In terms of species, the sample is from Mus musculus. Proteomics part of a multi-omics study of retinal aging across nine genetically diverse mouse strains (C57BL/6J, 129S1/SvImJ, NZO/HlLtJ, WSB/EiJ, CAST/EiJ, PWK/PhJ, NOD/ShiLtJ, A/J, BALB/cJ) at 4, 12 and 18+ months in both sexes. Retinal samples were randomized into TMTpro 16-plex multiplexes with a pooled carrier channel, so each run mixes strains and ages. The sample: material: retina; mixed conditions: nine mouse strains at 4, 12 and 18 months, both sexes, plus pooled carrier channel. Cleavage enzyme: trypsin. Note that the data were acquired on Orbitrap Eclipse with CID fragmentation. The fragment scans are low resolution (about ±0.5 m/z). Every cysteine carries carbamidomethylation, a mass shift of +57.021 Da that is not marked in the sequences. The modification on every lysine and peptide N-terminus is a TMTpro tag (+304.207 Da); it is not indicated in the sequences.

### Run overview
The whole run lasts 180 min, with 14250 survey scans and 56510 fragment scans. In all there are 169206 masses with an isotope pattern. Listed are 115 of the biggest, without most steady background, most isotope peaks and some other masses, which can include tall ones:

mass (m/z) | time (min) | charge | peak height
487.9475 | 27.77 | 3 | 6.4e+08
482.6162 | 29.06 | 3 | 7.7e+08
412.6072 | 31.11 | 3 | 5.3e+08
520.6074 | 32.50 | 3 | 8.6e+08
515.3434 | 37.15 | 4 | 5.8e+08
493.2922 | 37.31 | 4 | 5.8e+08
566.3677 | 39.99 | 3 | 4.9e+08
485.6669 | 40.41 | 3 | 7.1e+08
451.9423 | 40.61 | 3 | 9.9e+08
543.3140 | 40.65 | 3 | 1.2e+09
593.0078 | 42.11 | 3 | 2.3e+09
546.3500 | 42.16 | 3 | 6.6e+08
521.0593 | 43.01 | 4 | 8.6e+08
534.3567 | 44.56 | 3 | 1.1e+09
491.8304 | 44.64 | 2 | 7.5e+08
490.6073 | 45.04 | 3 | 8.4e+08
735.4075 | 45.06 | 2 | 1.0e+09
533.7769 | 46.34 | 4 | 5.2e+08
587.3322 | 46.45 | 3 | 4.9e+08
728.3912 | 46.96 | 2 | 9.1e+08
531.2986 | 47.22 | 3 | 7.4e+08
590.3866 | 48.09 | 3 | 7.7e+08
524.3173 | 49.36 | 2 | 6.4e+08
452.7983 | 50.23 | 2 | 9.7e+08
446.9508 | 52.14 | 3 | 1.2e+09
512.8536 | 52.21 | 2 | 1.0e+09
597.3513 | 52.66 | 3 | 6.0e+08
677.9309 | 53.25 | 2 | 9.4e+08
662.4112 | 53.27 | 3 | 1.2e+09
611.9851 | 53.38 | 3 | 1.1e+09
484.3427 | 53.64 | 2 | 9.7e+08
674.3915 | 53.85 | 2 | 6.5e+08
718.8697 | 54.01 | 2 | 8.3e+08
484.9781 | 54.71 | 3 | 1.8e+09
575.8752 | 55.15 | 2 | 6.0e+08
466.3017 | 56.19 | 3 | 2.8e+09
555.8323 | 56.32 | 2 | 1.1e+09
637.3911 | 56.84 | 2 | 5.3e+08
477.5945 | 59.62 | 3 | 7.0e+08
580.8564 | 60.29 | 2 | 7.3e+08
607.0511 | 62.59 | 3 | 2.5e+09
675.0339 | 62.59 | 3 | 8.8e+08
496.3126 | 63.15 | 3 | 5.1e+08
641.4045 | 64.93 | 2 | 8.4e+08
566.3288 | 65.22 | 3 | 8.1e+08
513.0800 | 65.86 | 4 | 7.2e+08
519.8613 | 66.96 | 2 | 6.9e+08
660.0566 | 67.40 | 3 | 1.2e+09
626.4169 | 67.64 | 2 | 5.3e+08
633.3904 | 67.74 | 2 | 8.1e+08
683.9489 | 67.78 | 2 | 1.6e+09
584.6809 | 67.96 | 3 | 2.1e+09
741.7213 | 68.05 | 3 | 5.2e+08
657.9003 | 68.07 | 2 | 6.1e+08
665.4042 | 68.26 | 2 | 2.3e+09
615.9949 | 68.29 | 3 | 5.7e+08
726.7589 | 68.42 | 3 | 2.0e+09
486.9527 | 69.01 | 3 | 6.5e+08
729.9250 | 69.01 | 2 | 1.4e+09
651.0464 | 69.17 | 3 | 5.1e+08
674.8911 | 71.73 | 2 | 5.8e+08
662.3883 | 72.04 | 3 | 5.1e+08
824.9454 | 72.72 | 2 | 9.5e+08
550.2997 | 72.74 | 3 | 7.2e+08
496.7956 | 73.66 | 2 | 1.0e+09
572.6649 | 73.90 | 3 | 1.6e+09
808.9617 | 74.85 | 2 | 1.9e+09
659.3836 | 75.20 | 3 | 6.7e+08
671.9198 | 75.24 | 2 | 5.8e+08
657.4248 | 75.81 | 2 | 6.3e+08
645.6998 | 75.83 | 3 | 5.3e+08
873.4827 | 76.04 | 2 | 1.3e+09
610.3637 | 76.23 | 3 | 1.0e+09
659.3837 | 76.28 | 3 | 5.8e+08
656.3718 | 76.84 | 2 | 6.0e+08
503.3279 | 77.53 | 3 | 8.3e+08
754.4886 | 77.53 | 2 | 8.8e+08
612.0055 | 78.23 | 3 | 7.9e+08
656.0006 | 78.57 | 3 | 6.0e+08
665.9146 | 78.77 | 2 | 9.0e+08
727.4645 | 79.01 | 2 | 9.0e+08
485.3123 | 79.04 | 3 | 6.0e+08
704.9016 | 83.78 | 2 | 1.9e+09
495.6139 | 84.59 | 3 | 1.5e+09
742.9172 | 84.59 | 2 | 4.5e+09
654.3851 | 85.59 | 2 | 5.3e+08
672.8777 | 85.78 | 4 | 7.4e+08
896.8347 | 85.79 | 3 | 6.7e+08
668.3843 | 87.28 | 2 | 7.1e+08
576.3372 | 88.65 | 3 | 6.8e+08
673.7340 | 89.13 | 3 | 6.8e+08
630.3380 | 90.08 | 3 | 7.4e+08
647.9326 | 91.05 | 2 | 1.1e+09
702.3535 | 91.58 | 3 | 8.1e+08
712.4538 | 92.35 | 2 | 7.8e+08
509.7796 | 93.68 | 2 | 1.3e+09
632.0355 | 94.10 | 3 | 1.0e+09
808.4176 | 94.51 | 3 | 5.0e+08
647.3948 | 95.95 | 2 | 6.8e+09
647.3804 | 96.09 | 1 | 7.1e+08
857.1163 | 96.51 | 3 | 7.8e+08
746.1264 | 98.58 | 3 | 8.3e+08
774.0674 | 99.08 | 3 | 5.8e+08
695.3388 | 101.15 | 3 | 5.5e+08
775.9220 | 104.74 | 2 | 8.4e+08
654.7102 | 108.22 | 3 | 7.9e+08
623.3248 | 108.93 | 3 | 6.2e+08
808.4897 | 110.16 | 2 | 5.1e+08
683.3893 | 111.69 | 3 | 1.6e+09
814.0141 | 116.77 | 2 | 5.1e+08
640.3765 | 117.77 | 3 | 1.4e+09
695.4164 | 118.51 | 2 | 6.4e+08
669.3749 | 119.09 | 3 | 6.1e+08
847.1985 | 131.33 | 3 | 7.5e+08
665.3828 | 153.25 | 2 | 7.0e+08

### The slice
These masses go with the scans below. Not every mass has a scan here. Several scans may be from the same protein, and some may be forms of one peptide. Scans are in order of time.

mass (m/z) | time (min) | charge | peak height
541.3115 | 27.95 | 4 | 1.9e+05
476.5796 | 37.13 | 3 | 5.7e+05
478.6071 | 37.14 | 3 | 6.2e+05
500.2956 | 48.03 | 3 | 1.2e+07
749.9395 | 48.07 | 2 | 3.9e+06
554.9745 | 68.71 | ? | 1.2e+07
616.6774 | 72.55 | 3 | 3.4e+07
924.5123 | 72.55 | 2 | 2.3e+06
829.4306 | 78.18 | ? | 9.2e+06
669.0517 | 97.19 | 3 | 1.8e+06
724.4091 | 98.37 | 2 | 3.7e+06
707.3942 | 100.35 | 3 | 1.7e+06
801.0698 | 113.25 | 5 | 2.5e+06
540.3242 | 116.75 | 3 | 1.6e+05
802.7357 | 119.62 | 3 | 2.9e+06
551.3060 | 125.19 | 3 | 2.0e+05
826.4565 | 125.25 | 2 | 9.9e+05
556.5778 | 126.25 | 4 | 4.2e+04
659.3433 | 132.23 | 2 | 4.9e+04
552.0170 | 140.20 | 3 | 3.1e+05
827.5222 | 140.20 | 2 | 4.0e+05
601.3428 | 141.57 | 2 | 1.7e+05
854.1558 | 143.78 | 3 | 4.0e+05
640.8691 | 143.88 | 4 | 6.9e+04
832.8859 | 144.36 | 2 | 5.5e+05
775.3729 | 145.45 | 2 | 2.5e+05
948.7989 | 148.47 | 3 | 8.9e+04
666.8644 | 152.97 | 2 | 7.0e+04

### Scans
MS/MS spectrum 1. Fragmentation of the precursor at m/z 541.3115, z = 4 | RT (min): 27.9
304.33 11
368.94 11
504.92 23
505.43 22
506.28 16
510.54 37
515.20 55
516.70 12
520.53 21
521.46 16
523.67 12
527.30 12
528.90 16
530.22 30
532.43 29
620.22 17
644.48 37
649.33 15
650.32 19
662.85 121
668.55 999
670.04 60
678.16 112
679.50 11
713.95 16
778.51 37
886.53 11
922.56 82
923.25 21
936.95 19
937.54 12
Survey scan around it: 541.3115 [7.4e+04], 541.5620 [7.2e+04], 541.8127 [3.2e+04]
Peak assignments:
ion	m/z
b8^2	778.51
Call: SEENTKEEKR, probability 0.90
From: Hsc70-interacting protein (St13, Q99L47)

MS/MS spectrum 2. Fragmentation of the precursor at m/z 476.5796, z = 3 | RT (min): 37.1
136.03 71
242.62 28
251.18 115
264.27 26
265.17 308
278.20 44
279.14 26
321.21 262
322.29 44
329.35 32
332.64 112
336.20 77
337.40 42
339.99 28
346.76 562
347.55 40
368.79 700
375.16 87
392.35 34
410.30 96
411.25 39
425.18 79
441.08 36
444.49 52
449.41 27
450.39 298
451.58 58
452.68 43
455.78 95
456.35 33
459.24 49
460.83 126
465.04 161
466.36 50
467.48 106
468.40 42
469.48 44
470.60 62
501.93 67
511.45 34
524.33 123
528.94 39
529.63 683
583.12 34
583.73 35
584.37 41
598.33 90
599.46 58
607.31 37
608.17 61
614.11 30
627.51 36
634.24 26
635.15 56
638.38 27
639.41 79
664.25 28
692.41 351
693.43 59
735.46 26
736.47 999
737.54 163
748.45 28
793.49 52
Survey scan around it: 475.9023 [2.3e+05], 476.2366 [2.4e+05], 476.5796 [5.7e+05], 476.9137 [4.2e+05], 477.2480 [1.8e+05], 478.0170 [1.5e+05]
Peak assignments:
ion	m/z
y4	524.33
y5	639.41
y6	736.47
y6^2	368.79
y7^2	450.39
b1	392.35
b2^2	265.17
b3	692.41
b3^2	346.76
b8^2	627.51
b3 iso1	693.43
y6 iso1	737.54
Call: SHYPDVYSR, probability 0.99
From: Retinal homeobox protein Rx (Rax, O35602)

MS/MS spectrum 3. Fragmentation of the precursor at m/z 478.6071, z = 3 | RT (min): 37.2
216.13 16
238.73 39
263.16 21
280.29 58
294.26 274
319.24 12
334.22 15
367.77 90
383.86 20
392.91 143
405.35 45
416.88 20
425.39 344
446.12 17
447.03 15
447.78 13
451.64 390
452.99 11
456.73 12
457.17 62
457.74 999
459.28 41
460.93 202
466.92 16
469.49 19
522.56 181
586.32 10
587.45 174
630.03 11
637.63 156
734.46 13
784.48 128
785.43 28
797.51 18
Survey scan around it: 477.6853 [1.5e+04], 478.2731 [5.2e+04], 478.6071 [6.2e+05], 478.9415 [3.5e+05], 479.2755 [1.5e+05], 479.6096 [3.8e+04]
Peak assignments:
ion	m/z
y1	451.64
y2	522.56
b3	637.63
b4	784.48
b4^2	392.91
b5^2	457.17
b4-H2O^2	383.86
b4 iso1	785.43
Call: ATCFQAK, probability 0.98
From: Afamin (Afm, O89020)

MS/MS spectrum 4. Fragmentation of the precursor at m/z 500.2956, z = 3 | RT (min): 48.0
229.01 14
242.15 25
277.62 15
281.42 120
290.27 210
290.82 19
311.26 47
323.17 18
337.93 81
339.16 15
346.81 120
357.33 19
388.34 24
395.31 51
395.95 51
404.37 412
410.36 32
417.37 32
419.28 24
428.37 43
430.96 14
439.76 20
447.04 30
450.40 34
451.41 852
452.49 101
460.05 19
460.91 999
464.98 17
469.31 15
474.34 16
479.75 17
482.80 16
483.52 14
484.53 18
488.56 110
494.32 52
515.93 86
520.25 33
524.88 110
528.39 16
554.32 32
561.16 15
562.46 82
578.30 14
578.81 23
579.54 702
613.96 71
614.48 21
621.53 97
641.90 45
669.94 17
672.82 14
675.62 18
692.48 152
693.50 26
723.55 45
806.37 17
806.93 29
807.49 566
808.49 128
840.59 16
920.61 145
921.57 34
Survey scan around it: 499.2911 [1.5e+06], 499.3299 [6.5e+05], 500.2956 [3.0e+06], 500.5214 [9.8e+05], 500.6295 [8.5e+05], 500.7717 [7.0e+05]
Peak assignments:
ion	m/z
y1	451.41
y2	579.54
y2^2	290.27
y5^2	439.76
b1	419.28
b2	520.25
b3	621.53
b6	920.61
b6^2	460.91
b7^2	524.88
y2-NH3	562.46
b4-H2O^2	337.93
b7-H2O^2	515.93
b4^2 or y3^2	346.81
y4^2 or b5^2	404.37
b4 or y3	692.48
b5 or y4	807.49
y1 iso1	452.49
b6 iso1	921.57
Call: NTTADLQK, probability 0.99
From: Hepatoma-derived growth factor-related protein 3 (Hdgfl3, Q9JMG7)

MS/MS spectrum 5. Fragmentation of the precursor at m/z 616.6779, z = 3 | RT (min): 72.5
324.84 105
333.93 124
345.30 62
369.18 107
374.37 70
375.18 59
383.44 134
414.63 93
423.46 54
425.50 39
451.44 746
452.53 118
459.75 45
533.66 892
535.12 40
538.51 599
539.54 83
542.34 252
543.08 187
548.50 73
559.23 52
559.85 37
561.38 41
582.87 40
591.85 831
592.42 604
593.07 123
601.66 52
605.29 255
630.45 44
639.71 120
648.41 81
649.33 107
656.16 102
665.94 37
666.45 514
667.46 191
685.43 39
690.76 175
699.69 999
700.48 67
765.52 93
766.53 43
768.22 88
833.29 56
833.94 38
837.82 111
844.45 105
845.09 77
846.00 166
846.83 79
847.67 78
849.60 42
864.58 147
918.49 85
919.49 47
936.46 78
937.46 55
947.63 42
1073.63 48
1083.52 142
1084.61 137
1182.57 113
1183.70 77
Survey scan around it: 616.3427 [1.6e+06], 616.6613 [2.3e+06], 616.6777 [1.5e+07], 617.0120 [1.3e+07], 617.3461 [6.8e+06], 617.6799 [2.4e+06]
Peak assignments:
ion	m/z
y1	451.44
y2	538.51
y3	666.45
y3^2	333.93
y4	765.52
y4^2	383.44
b5	849.60
b5^2	425.50
b6	936.46
b7	1083.52
b8	1182.57
b8^2	591.85
b9^2	656.16
b10^2	699.69
y3-H2O	648.41
y3-NH3	649.33
b6-H2O	918.49
b6-H2O^2	459.75
b7-H2O^2	533.66
b8-H2O^2	582.87
b7^2 or b3-H2O	542.34
y1 iso1	452.53
y2 iso1	539.54
y3 iso1	667.46
y4 iso1	766.53
b6-H2O iso1	919.49
b6 iso1	937.46
b8 iso1	1183.70
Call: GVVECSFVQSK, probability 0.99
From: Malate dehydrogenase, mitochondrial (Mdh2, P08249)

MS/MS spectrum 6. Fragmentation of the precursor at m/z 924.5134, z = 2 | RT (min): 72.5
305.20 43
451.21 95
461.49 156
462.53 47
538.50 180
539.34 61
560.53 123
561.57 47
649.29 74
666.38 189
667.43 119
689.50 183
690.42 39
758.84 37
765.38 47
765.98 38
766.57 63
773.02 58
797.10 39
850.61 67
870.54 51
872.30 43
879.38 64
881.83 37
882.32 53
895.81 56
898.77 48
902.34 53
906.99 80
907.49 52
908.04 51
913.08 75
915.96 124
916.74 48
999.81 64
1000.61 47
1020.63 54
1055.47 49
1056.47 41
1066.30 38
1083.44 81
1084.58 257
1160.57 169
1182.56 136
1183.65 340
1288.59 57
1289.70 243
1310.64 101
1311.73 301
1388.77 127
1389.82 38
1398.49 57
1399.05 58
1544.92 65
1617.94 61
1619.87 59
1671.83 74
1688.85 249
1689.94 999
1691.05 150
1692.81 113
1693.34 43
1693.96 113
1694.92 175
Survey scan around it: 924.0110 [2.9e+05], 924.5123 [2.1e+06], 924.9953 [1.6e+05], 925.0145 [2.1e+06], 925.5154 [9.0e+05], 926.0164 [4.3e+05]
Same neutral mass as scan 5, in a different charge state and at about the same time. Shared peaks include scan 5's b7, b8, y1, y2, y3 and y4.
Peak assignments:
ion	m/z
y1	451.21
y2	538.50
y3	666.38
y4	765.38
y8	1288.59
b2	461.49
b3	560.53
b4	689.50
b7	1083.44
b8	1182.56
b9	1310.64
y3-NH3	649.29
a7	1055.47
b2 iso1	462.53
y2 iso1	539.34
b3 iso1	561.57
b4 iso1	690.42
Call: GVVECSFVQSK, probability 0.99
From: Malate dehydrogenase, mitochondrial (Mdh2, P08249)

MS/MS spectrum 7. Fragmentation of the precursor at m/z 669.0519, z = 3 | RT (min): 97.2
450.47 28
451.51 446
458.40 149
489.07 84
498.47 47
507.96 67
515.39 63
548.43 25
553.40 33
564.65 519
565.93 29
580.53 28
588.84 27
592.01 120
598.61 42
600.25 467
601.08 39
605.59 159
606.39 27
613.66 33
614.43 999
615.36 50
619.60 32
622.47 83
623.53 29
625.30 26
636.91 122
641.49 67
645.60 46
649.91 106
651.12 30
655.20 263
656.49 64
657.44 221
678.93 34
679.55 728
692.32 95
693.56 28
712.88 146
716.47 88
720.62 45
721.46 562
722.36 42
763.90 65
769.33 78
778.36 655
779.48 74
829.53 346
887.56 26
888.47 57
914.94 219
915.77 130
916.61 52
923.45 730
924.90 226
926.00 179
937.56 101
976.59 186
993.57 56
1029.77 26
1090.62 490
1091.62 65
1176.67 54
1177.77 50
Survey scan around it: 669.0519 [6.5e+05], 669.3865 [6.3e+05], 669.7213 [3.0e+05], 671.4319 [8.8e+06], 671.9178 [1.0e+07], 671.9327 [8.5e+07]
Peak assignments:
ion	m/z
y1	451.51
y2	564.65
y3	679.55
y5^2	458.40
y6	1029.77
y6^2	515.39
y7	1176.67
y8^2	645.60
b2	553.40
b3	716.47
b4	829.53
b5	976.59
b5^2	489.07
b6	1090.62
b7^2	614.43
b9^2	721.46
b7-H2O^2	605.59
b8-H2O^2	655.20
b10^2 or y4	778.36
b6 iso1	1091.62
y7 iso1	1177.77
Call: TFYIFNHVDIK, probability 0.99
From: Transmembrane 9 superfamily member 2 (Tm9sf2, P58021)

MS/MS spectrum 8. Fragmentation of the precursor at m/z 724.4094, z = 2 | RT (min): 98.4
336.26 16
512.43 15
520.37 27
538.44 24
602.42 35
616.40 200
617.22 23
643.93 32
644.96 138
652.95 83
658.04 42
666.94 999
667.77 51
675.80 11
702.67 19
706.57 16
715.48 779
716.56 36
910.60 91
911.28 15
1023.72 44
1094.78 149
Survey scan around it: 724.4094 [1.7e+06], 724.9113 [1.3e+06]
Peak assignments:
ion	m/z
y5	538.44
b5	910.60
b6	1023.72
b7	1094.78
b8^2	616.40
b9^2	666.94
y3-H2O	336.26
y5-H2O	520.37
b9-H2O^2	658.04
precursor-H2O^2	715.48
Call: LTLYDIAHTP, probability 0.99
From: Malate dehydrogenase, mitochondrial (Mdh2, P08249)

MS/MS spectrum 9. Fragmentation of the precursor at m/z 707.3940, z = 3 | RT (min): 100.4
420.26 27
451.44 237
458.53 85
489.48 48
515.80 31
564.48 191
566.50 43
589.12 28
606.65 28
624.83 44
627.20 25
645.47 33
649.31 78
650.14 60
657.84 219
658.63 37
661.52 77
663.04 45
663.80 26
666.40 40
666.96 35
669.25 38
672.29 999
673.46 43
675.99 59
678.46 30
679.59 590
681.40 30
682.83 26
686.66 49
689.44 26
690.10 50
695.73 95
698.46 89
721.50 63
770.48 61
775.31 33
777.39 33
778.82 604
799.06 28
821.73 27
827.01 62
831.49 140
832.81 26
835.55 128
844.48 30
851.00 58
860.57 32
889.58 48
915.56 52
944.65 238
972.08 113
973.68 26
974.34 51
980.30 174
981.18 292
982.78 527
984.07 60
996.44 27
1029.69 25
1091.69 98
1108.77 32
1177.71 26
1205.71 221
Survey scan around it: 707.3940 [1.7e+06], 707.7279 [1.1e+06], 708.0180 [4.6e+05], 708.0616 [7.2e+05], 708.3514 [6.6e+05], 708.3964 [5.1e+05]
Against scan 7, this peptide measures about 115.03 Da heavier. Recurring here: that scan's y1, y2, y3, y5^2, y6 and y8^2. Moved by the same mass, divided by the ion's charge: that scan's b3 to 831.49 (b4 here), b4 to 944.65 (b5 here), b5 to 1091.69 (b6 here), b6 to 1205.71 (b7 here), b7^2 to 672.29 (b8^2 here).
Peak assignments:
ion	m/z
y1	451.44
y2	564.48
y3	679.59
y5	915.56
y5^2	458.53
y6	1029.69
y7^2	589.12
y8^2	645.47
b1	420.26
b4	831.49
b5	944.65
b6	1091.69
b7	1205.71
b8^2	672.29
b9^2	721.50
b11^2	835.55
y3-H2O	661.52
b10^2 or y4	778.82
Call: DTFYIFNHVDIK, probability 0.99
From: Transmembrane 9 superfamily member 2 (Tm9sf2, P58021)

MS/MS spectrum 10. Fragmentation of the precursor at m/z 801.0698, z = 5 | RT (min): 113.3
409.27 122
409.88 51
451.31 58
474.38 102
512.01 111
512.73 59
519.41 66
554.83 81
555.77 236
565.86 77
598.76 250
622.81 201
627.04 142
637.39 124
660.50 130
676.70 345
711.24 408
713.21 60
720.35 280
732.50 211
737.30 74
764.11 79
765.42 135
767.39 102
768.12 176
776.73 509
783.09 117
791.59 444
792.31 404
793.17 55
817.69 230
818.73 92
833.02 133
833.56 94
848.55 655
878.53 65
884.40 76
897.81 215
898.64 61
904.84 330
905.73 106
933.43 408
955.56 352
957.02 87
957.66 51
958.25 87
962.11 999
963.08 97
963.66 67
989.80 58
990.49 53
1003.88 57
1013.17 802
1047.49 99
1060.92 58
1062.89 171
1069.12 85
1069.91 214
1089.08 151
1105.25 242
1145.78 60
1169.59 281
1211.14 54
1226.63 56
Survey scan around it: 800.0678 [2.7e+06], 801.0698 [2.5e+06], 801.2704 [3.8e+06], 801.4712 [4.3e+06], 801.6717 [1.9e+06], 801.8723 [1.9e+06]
Peak assignments:
ion	m/z
y4^2	409.27
y7^2	565.86
y11^2	791.59
y13^2	904.84
y14^2	955.56
y14^3	637.39
y16^2	1069.12
y16^3	713.21
y18^2	1169.59
y21^3	884.40
b4^2	519.41
b5^2	554.83
b7^2	627.04
b8^2	676.70
b10^2	776.73
b11^2	833.02
b12^2	897.81
b13^2	933.43
b14^2	989.80
b15^2	1047.49
y4 or y19^3	817.69
Call: KEGNASGVSLLEALDTILPPTRPTDKPLR, probability 0.99
From: Elongation factor 1-alpha 2 (Eef1a2, P62631)

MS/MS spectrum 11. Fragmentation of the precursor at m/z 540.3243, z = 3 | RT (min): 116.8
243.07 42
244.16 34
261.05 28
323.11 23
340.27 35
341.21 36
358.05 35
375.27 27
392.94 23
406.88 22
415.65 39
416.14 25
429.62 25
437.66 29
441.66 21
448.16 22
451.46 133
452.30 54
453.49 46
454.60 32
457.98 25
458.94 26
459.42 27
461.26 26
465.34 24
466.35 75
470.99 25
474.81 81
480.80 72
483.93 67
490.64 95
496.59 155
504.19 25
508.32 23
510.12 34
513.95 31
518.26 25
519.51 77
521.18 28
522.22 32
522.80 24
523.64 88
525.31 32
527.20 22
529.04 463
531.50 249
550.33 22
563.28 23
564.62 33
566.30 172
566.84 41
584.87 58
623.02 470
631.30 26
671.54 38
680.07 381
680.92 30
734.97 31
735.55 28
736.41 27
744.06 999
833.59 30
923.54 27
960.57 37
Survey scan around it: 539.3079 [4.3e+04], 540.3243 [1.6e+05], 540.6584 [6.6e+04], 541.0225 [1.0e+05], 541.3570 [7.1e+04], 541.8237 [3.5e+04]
Peak assignments:
ion	m/z
y2	261.05
y3	375.27
b7^2	566.30
b8^2	623.02
b9^2	680.07
b10^2	744.06
Call: LRPLFSLLNQN, probability 0.99
From: 26S proteasome non-ATPase regulatory subunit 5 (Psmd5, Q8BJY1)

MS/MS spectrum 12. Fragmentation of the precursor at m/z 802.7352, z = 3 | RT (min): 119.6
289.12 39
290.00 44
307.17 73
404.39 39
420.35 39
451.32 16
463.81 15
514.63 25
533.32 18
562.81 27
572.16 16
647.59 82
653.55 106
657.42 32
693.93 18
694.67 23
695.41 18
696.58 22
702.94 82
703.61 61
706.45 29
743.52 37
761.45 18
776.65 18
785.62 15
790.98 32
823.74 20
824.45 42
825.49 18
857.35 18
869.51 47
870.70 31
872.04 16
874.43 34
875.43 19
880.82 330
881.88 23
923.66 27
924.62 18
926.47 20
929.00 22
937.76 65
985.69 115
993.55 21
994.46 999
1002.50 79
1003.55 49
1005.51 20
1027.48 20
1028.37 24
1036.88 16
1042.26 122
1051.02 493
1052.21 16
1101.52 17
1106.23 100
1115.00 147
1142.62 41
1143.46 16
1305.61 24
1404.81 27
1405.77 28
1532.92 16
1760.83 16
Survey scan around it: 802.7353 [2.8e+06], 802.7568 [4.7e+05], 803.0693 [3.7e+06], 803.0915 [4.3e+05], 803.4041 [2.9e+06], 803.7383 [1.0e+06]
Peak assignments:
ion	m/z
y2	307.17
y3	420.35
y5	647.59
y7	874.43
y8	1002.50
b1	404.39
b4	706.45
b5	869.51
b8	1142.62
b9	1305.61
b9^2	653.55
b10	1404.81
b10^2	702.94
b13^2	880.82
b14^2	937.76
b15^2	994.46
b16^2	1051.02
b17^2	1115.00
y2-H2O	289.12
y6-NH3	743.52
b5 iso1	870.70
y7 iso1	875.43
y8 iso1	1003.55
b8 iso1	1143.46
b10 iso1	1405.77
Call: VSNTYGTDYVQNLNLLQC, probability 0.99
From: NADH-ubiquinone oxidoreductase chain 4L (Mtnd4l, P03903)

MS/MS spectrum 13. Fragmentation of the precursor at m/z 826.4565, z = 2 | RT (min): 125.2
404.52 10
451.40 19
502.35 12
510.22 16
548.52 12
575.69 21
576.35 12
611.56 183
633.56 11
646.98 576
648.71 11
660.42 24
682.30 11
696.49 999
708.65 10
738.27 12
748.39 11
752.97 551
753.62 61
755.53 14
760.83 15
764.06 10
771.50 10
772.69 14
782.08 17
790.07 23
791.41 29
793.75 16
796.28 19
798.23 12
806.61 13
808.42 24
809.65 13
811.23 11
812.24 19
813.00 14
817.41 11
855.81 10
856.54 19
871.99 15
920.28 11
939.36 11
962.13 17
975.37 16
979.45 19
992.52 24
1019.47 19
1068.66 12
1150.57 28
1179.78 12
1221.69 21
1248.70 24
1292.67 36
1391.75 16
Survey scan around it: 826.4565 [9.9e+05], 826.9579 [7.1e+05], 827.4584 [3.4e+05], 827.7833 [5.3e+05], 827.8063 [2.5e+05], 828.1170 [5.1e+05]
Peak assignments:
ion	m/z
y9	992.52
y13	1248.70
b5	660.42
b9	1150.57
b10	1221.69
b10^2	611.56
b11	1292.67
Call: VGAGAPVYMAAVLE, probability 0.90
From: Histone H2A type 2-B (H2ac21, Q64522) (or a close relative)

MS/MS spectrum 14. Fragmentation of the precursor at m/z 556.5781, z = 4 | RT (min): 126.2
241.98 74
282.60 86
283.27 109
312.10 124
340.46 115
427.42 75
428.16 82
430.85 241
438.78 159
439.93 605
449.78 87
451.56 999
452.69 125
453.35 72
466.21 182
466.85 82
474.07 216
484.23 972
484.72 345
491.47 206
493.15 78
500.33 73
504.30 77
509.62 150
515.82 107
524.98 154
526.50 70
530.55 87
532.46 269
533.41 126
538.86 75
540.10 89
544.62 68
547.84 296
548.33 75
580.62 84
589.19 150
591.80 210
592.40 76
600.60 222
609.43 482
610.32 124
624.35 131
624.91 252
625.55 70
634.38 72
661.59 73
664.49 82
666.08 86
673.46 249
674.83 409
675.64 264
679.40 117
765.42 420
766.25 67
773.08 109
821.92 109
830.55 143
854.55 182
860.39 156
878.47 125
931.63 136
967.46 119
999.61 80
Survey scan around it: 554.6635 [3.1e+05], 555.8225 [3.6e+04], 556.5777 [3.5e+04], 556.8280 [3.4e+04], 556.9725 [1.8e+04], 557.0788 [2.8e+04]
Peak assignments:
ion	m/z
y1	451.56
y3	679.40
y3^2	340.46
y9^2	609.43
y10^2	673.46
b3	634.38
b4	765.42
b5	878.47
b5^2	439.93
b7^2	532.46
b8^2	589.19
b9^2	624.35
b10^2	674.83
b12^2	773.08
b13^2	830.55
b10-H2O^2	666.08
b5-H2O or y13^2	860.39
y1 iso1	452.69
b4 iso1	766.25
Call: ISEMIQGLATPVDLK, probability 0.99
From: Integrator complex subunit 7 (Ints7, Q7TQK1)

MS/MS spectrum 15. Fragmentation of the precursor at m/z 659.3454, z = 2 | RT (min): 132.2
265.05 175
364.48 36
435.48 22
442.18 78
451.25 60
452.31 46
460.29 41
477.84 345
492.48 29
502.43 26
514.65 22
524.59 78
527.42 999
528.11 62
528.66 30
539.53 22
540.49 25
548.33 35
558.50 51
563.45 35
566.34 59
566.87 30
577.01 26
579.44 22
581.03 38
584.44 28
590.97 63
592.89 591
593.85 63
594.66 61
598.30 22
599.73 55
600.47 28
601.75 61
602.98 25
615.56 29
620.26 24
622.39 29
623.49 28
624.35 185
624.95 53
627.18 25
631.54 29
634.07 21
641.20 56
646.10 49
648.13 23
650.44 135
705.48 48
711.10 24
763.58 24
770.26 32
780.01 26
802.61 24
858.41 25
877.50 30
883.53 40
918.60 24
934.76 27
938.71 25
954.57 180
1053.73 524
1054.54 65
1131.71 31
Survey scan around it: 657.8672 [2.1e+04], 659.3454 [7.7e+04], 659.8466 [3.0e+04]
Peak assignments:
ion	m/z
y2	265.05
y5	548.33
b5	883.53
b6	954.57
b7	1053.73
precursor-H2O^2	650.44
b7 iso1	1054.54
Call: FFGNLAVMD, probability 0.99
From: 26S proteasome non-ATPase regulatory subunit 5 (Psmd5, Q8BJY1)

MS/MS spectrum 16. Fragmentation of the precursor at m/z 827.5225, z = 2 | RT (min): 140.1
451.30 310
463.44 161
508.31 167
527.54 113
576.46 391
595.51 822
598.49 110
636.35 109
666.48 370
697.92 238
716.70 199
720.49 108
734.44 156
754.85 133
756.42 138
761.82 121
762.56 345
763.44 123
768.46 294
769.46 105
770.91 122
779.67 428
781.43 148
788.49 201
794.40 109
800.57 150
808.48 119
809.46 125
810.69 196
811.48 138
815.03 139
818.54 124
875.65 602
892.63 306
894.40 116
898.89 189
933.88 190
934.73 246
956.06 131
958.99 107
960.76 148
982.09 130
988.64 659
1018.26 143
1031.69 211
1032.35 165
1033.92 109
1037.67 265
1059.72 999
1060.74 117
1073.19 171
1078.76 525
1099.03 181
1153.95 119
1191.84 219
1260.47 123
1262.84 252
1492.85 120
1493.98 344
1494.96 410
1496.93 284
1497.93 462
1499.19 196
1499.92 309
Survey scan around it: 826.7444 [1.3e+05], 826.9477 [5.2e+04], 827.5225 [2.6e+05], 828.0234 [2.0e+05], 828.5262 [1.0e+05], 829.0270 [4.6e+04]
Peak assignments:
ion	m/z
y5	595.51
y6	666.48
y7	779.67
y8	892.63
y9	1078.76
y10	1191.84
y11	1262.84
b2	463.44
b3	576.46
b4	762.56
b5	875.65
b6	988.64
b7	1059.72
a4	734.44
a7	1031.69
precursor-H2O^2	818.54
b4 iso1	763.44
b7 iso1	1060.74
Call: SALWLLAPPLLR, probability 0.99
From: PSD-95 beta (Q6XVF6)

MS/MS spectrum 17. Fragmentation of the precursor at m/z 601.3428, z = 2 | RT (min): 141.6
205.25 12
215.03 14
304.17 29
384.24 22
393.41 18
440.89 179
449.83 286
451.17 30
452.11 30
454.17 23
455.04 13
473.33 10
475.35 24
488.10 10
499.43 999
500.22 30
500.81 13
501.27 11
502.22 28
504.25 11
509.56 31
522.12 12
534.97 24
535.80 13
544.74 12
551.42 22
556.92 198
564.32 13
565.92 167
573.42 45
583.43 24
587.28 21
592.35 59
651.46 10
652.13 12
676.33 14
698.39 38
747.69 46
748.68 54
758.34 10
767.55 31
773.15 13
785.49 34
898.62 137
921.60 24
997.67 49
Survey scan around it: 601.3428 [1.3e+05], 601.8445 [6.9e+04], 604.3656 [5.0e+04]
Peak assignments:
ion	m/z
y3	304.17
b2	551.42
b3	698.39
b4	785.49
b5	898.62
b6	997.67
b4-H2O	767.55
precursor-H2O^2	592.35
Call: FVFSLVDA, probability 0.90
From: Malate dehydrogenase, mitochondrial (Mdh2, P08249)

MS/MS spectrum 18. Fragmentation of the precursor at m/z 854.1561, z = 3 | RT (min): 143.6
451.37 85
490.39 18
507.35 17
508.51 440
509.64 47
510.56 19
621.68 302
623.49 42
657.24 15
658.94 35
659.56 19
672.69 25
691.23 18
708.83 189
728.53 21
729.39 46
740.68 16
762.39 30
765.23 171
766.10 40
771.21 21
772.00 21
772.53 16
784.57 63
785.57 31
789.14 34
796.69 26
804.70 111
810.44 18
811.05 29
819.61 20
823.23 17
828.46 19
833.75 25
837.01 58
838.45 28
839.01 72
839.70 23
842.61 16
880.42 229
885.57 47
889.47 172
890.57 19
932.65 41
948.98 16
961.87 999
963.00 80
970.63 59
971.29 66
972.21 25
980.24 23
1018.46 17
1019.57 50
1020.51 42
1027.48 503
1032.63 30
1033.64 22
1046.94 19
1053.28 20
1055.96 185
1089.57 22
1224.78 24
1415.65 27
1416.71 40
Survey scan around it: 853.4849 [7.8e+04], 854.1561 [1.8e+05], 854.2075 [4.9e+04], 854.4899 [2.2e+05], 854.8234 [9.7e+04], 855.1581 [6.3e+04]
Peak assignments:
ion	m/z
y1	451.37
y2	508.51
y3	621.68
y4	784.57
y5	885.57
y6	1032.63
b6	932.65
b7	1019.57
b11^2	708.83
b12^2	765.23
b13^2	838.45
b14^2	889.47
b15^2	970.63
b16^2	1027.48
b17^2	1055.96
b15-H2O^2	961.87
b14-H2O^2 or b14-NH3^2	880.42
y2 iso1	509.64
y4 iso1	785.57
y6 iso1	1033.64
Call: LQSGELSPEAVLFTYLGK, probability 0.99
From: Fatty-acid amide hydrolase 1 (Faah, O08914)

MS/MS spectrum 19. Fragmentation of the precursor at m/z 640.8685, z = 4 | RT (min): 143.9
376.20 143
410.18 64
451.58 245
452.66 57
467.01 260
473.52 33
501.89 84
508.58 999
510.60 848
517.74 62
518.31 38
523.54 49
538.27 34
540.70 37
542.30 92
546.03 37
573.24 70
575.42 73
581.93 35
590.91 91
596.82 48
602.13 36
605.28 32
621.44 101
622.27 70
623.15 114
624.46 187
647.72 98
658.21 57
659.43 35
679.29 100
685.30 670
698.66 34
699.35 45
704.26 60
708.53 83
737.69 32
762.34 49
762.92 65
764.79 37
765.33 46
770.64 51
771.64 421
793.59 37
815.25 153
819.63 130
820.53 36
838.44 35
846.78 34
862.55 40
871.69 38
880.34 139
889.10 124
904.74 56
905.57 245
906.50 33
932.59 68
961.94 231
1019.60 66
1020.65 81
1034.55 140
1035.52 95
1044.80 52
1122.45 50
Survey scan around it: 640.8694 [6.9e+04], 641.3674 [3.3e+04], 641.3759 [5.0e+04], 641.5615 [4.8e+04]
The same neutral mass as scan 18, in a different charge state and at about the same time. Shared peaks include that scan's b6, b7, b11^2, b14^2, y1, y2 and y3.
Peak assignments:
ion	m/z
y1	451.58
y2	508.58
y3	621.44
y8^2	623.15
y11^2	771.64
y12^2	815.25
y13^2	871.69
b5	819.63
b6	932.59
b7	1019.60
b7^2	510.60
b11^2	708.53
b14^2	889.10
b14-H2O^2	880.34
b15-H2O^2	961.94
y1 iso1	452.66
b5 iso1	820.53
Call: LQSGELSPEAVLFTYLGK, probability 0.99
From: Fatty-acid amide hydrolase 1 (Faah, O08914)

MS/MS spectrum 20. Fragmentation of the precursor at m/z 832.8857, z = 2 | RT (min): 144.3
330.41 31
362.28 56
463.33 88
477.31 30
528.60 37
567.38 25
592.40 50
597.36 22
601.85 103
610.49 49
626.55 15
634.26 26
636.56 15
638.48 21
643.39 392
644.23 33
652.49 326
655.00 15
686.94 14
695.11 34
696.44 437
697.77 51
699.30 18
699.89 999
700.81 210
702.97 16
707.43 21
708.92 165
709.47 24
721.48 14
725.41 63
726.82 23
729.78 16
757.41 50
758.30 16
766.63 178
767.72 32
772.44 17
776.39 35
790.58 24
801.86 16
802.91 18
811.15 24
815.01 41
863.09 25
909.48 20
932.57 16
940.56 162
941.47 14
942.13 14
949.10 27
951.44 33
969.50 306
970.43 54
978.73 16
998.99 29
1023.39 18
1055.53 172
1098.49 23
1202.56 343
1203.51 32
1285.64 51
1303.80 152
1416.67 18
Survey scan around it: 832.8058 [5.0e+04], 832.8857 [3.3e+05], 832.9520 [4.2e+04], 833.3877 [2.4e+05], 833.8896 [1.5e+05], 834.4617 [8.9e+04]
Peak assignments:
ion	m/z
y3	362.28
y4	463.33
y5	610.49
y6	725.41
y8	969.50
y9	1098.49
b2	567.38
b3	696.44
b5	940.56
b6	1055.53
b7	1202.56
b8	1303.80
y5-H2O	592.40
y6-H2O	707.43
y8-H2O	951.44
b8-H2O	1285.64
b5 iso1	941.47
y8 iso1	970.43
b7 iso1	1203.51
Call: DFEPFDFTLDD, probability 0.99
From: CWF19-like protein 1 (Cwf19l1, Q8CI33)

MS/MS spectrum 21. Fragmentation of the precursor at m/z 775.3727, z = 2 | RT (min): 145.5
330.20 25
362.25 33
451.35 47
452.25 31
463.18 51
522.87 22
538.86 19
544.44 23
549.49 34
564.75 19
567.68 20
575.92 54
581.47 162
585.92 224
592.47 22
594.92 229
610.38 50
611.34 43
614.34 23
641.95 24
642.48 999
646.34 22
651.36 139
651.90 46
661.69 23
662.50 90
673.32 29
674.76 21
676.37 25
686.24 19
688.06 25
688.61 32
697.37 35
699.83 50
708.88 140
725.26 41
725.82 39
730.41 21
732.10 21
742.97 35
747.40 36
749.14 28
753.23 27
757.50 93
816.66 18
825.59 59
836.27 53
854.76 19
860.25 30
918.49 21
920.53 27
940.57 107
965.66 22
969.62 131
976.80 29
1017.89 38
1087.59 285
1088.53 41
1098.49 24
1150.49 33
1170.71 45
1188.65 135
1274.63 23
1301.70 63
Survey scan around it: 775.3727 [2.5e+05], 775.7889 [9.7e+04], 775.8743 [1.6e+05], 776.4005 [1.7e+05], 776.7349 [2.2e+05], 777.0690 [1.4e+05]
Compared with scan 20, this peptide measures about 115.03 Da lighter. The peaks in common include that scan's y3, y4, y5, y6, y8 and y9. Moved by the same mass: scan 20's b3 to 581.47 (b2 here), b5 to 825.59 (b4 here), b6 to 940.57 (b5 here), b7 to 1087.59 (b6 here), b8 to 1188.65 (b7 here).
Peak assignments:
ion	m/z
y3	362.25
y4	463.18
y5	610.38
y6	725.26
y8	969.62
y9	1098.49
b2	581.47
b4	825.59
b5	940.57
b6	1087.59
b7	1188.65
b8	1301.70
y5-H2O	592.47
b7-H2O	1170.71
b6 iso1	1088.53
Call: FEPFDFTLDD, probability 0.99
From: CWF19-like protein 1 (Cwf19l1, Q8CI33)

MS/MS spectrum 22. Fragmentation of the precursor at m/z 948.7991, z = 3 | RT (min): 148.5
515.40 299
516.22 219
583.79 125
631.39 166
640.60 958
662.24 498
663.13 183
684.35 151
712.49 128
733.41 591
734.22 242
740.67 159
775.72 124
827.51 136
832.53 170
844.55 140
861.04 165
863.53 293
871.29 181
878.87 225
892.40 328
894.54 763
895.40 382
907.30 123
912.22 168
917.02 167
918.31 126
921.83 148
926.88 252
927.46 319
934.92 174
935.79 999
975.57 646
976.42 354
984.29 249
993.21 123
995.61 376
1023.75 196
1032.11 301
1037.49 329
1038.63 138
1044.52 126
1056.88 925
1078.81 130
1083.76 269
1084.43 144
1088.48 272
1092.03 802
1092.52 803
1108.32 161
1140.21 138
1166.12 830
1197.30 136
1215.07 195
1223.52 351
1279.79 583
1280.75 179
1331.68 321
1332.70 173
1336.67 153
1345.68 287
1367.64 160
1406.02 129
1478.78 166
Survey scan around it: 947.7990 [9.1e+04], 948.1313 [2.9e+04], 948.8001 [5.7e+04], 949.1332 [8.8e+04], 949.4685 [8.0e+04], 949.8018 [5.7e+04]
Peak assignments:
ion	m/z
y4	515.40
y5	662.24
y6	733.41
y8	975.57
y9	1088.48
y11	1331.68
y12	1478.78
b5	894.54
b6	995.61
b13^2	878.87
b14^2	935.79
b16^2	1056.88
b17^2	1092.52
b19^2	1223.52
b9 or b20^2	1279.79
y5 iso1	663.13
y6 iso1	734.22
b5 iso1	895.40
y8 iso1	976.42
y11 iso1	1332.70
Call: VDEFVTGNLSFDQINQAFDLMH, probability 0.99
From: Alcohol dehydrogenase class-3 (Adh5, P28474)

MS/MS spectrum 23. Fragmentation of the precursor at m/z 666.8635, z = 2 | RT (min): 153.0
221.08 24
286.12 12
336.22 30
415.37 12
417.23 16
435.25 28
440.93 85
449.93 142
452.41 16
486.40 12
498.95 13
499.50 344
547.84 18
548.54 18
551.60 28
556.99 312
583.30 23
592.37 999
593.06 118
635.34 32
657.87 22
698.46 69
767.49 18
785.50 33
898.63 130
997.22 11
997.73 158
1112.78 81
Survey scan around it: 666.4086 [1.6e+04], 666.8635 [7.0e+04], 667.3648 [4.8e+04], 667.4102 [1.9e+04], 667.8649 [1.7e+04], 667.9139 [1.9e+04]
Relative to scan 17, the neutral mass is about 131.04 Da heavier. Recurring here: that scan's b2, b3, b4, b5 and b6. Moved by the same mass: that scan's y3 to 435.25 (y4 here).
Peak assignments:
ion	m/z
y2	221.08
y3	336.22
y4	435.25
y6	635.34
b1	452.41
b2	551.60
b3	698.46
b4	785.50
b5	898.63
b6	997.73
b7	1112.78
y4-H2O	417.23
b4-H2O	767.49
precursor-H2O^2	657.87
Call: FVFSLVDAM, probability 0.99
From: Malate dehydrogenase, mitochondrial (Mdh2, P08249)

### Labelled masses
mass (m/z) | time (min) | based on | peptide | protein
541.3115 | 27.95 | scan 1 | SEENTKEEKR | St13
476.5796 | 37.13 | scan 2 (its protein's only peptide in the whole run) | SHYPDVYSR | Rax (rests on one peptide)
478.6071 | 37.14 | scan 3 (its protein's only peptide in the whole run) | ATCFQAK | Afm (rests on one peptide)
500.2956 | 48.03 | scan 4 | NTTADLQK | Hdgfl3
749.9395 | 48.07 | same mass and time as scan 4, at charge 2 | NTTADLQK | Hdgfl3
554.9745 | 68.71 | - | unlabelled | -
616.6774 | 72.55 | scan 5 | GVVECSFVQSK | Mdh2
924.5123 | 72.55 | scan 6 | GVVECSFVQSK | Mdh2
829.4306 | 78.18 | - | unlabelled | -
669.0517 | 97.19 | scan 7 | TFYIFNHVDIK | Tm9sf2
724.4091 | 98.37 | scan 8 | LTLYDIAHTP | Mdh2
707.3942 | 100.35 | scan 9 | DTFYIFNHVDIK | Tm9sf2
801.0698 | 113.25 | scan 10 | KEGNASGVSLLEALDTILPPTRPTDKPLR | Eef1a2
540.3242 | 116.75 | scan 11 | LRPLFSLLNQN | Psmd5
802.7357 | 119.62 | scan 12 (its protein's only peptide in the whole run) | VSNTYGTDYVQNLNLLQC | Mtnd4l (rests on one peptide)
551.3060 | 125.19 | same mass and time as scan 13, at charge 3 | VGAGAPVYMAAVLE | H2ac21 (or a close relative)
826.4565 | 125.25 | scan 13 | VGAGAPVYMAAVLE | H2ac21 (or a close relative)
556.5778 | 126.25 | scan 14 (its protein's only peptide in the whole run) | ISEMIQGLATPVDLK | Ints7 (rests on one peptide)
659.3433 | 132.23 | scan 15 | FFGNLAVMD | Psmd5
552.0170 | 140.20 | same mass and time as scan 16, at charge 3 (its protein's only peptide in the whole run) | SALWLLAPPLLR | PSD-95 beta (Q6XVF6) (rests on one peptide)
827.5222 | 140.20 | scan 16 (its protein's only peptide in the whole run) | SALWLLAPPLLR | PSD-95 beta (Q6XVF6) (rests on one peptide)
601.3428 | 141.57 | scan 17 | FVFSLVDA | Mdh2
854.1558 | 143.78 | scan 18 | LQSGELSPEAVLFTYLGK | Faah
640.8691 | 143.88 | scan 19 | LQSGELSPEAVLFTYLGK | Faah
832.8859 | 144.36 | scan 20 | DFEPFDFTLDD | Cwf19l1
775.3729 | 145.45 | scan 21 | FEPFDFTLDD | Cwf19l1
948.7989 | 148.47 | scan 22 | VDEFVTGNLSFDQINQAFDLMH | Adh5
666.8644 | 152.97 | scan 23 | FVFSLVDAM | Mdh2

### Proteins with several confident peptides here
- Scans 5, 6, 8, 17 and 23: 4 peptides of Malate dehydrogenase, mitochondrial (Mdh2, P08249). These scans cover residues 53-62, 258-266 and 271-281 of its 338 residues.
- Scans 7 and 9: 2 peptides of Transmembrane 9 superfamily member 2 (Tm9sf2, P58021). These scans cover residues 203-214 of its 662 residues.
- Scans 11 and 15: 2 peptides of 26S proteasome non-ATPase regulatory subunit 5 (Psmd5, Q8BJY1). These scans cover residues 46-56 and 276-284 of its 504 residues.
- Scans 20 and 21: 2 peptides of CWF19-like protein 1 (Cwf19l1, Q8CI33). These scans cover residues 527-537 of its 537 residues.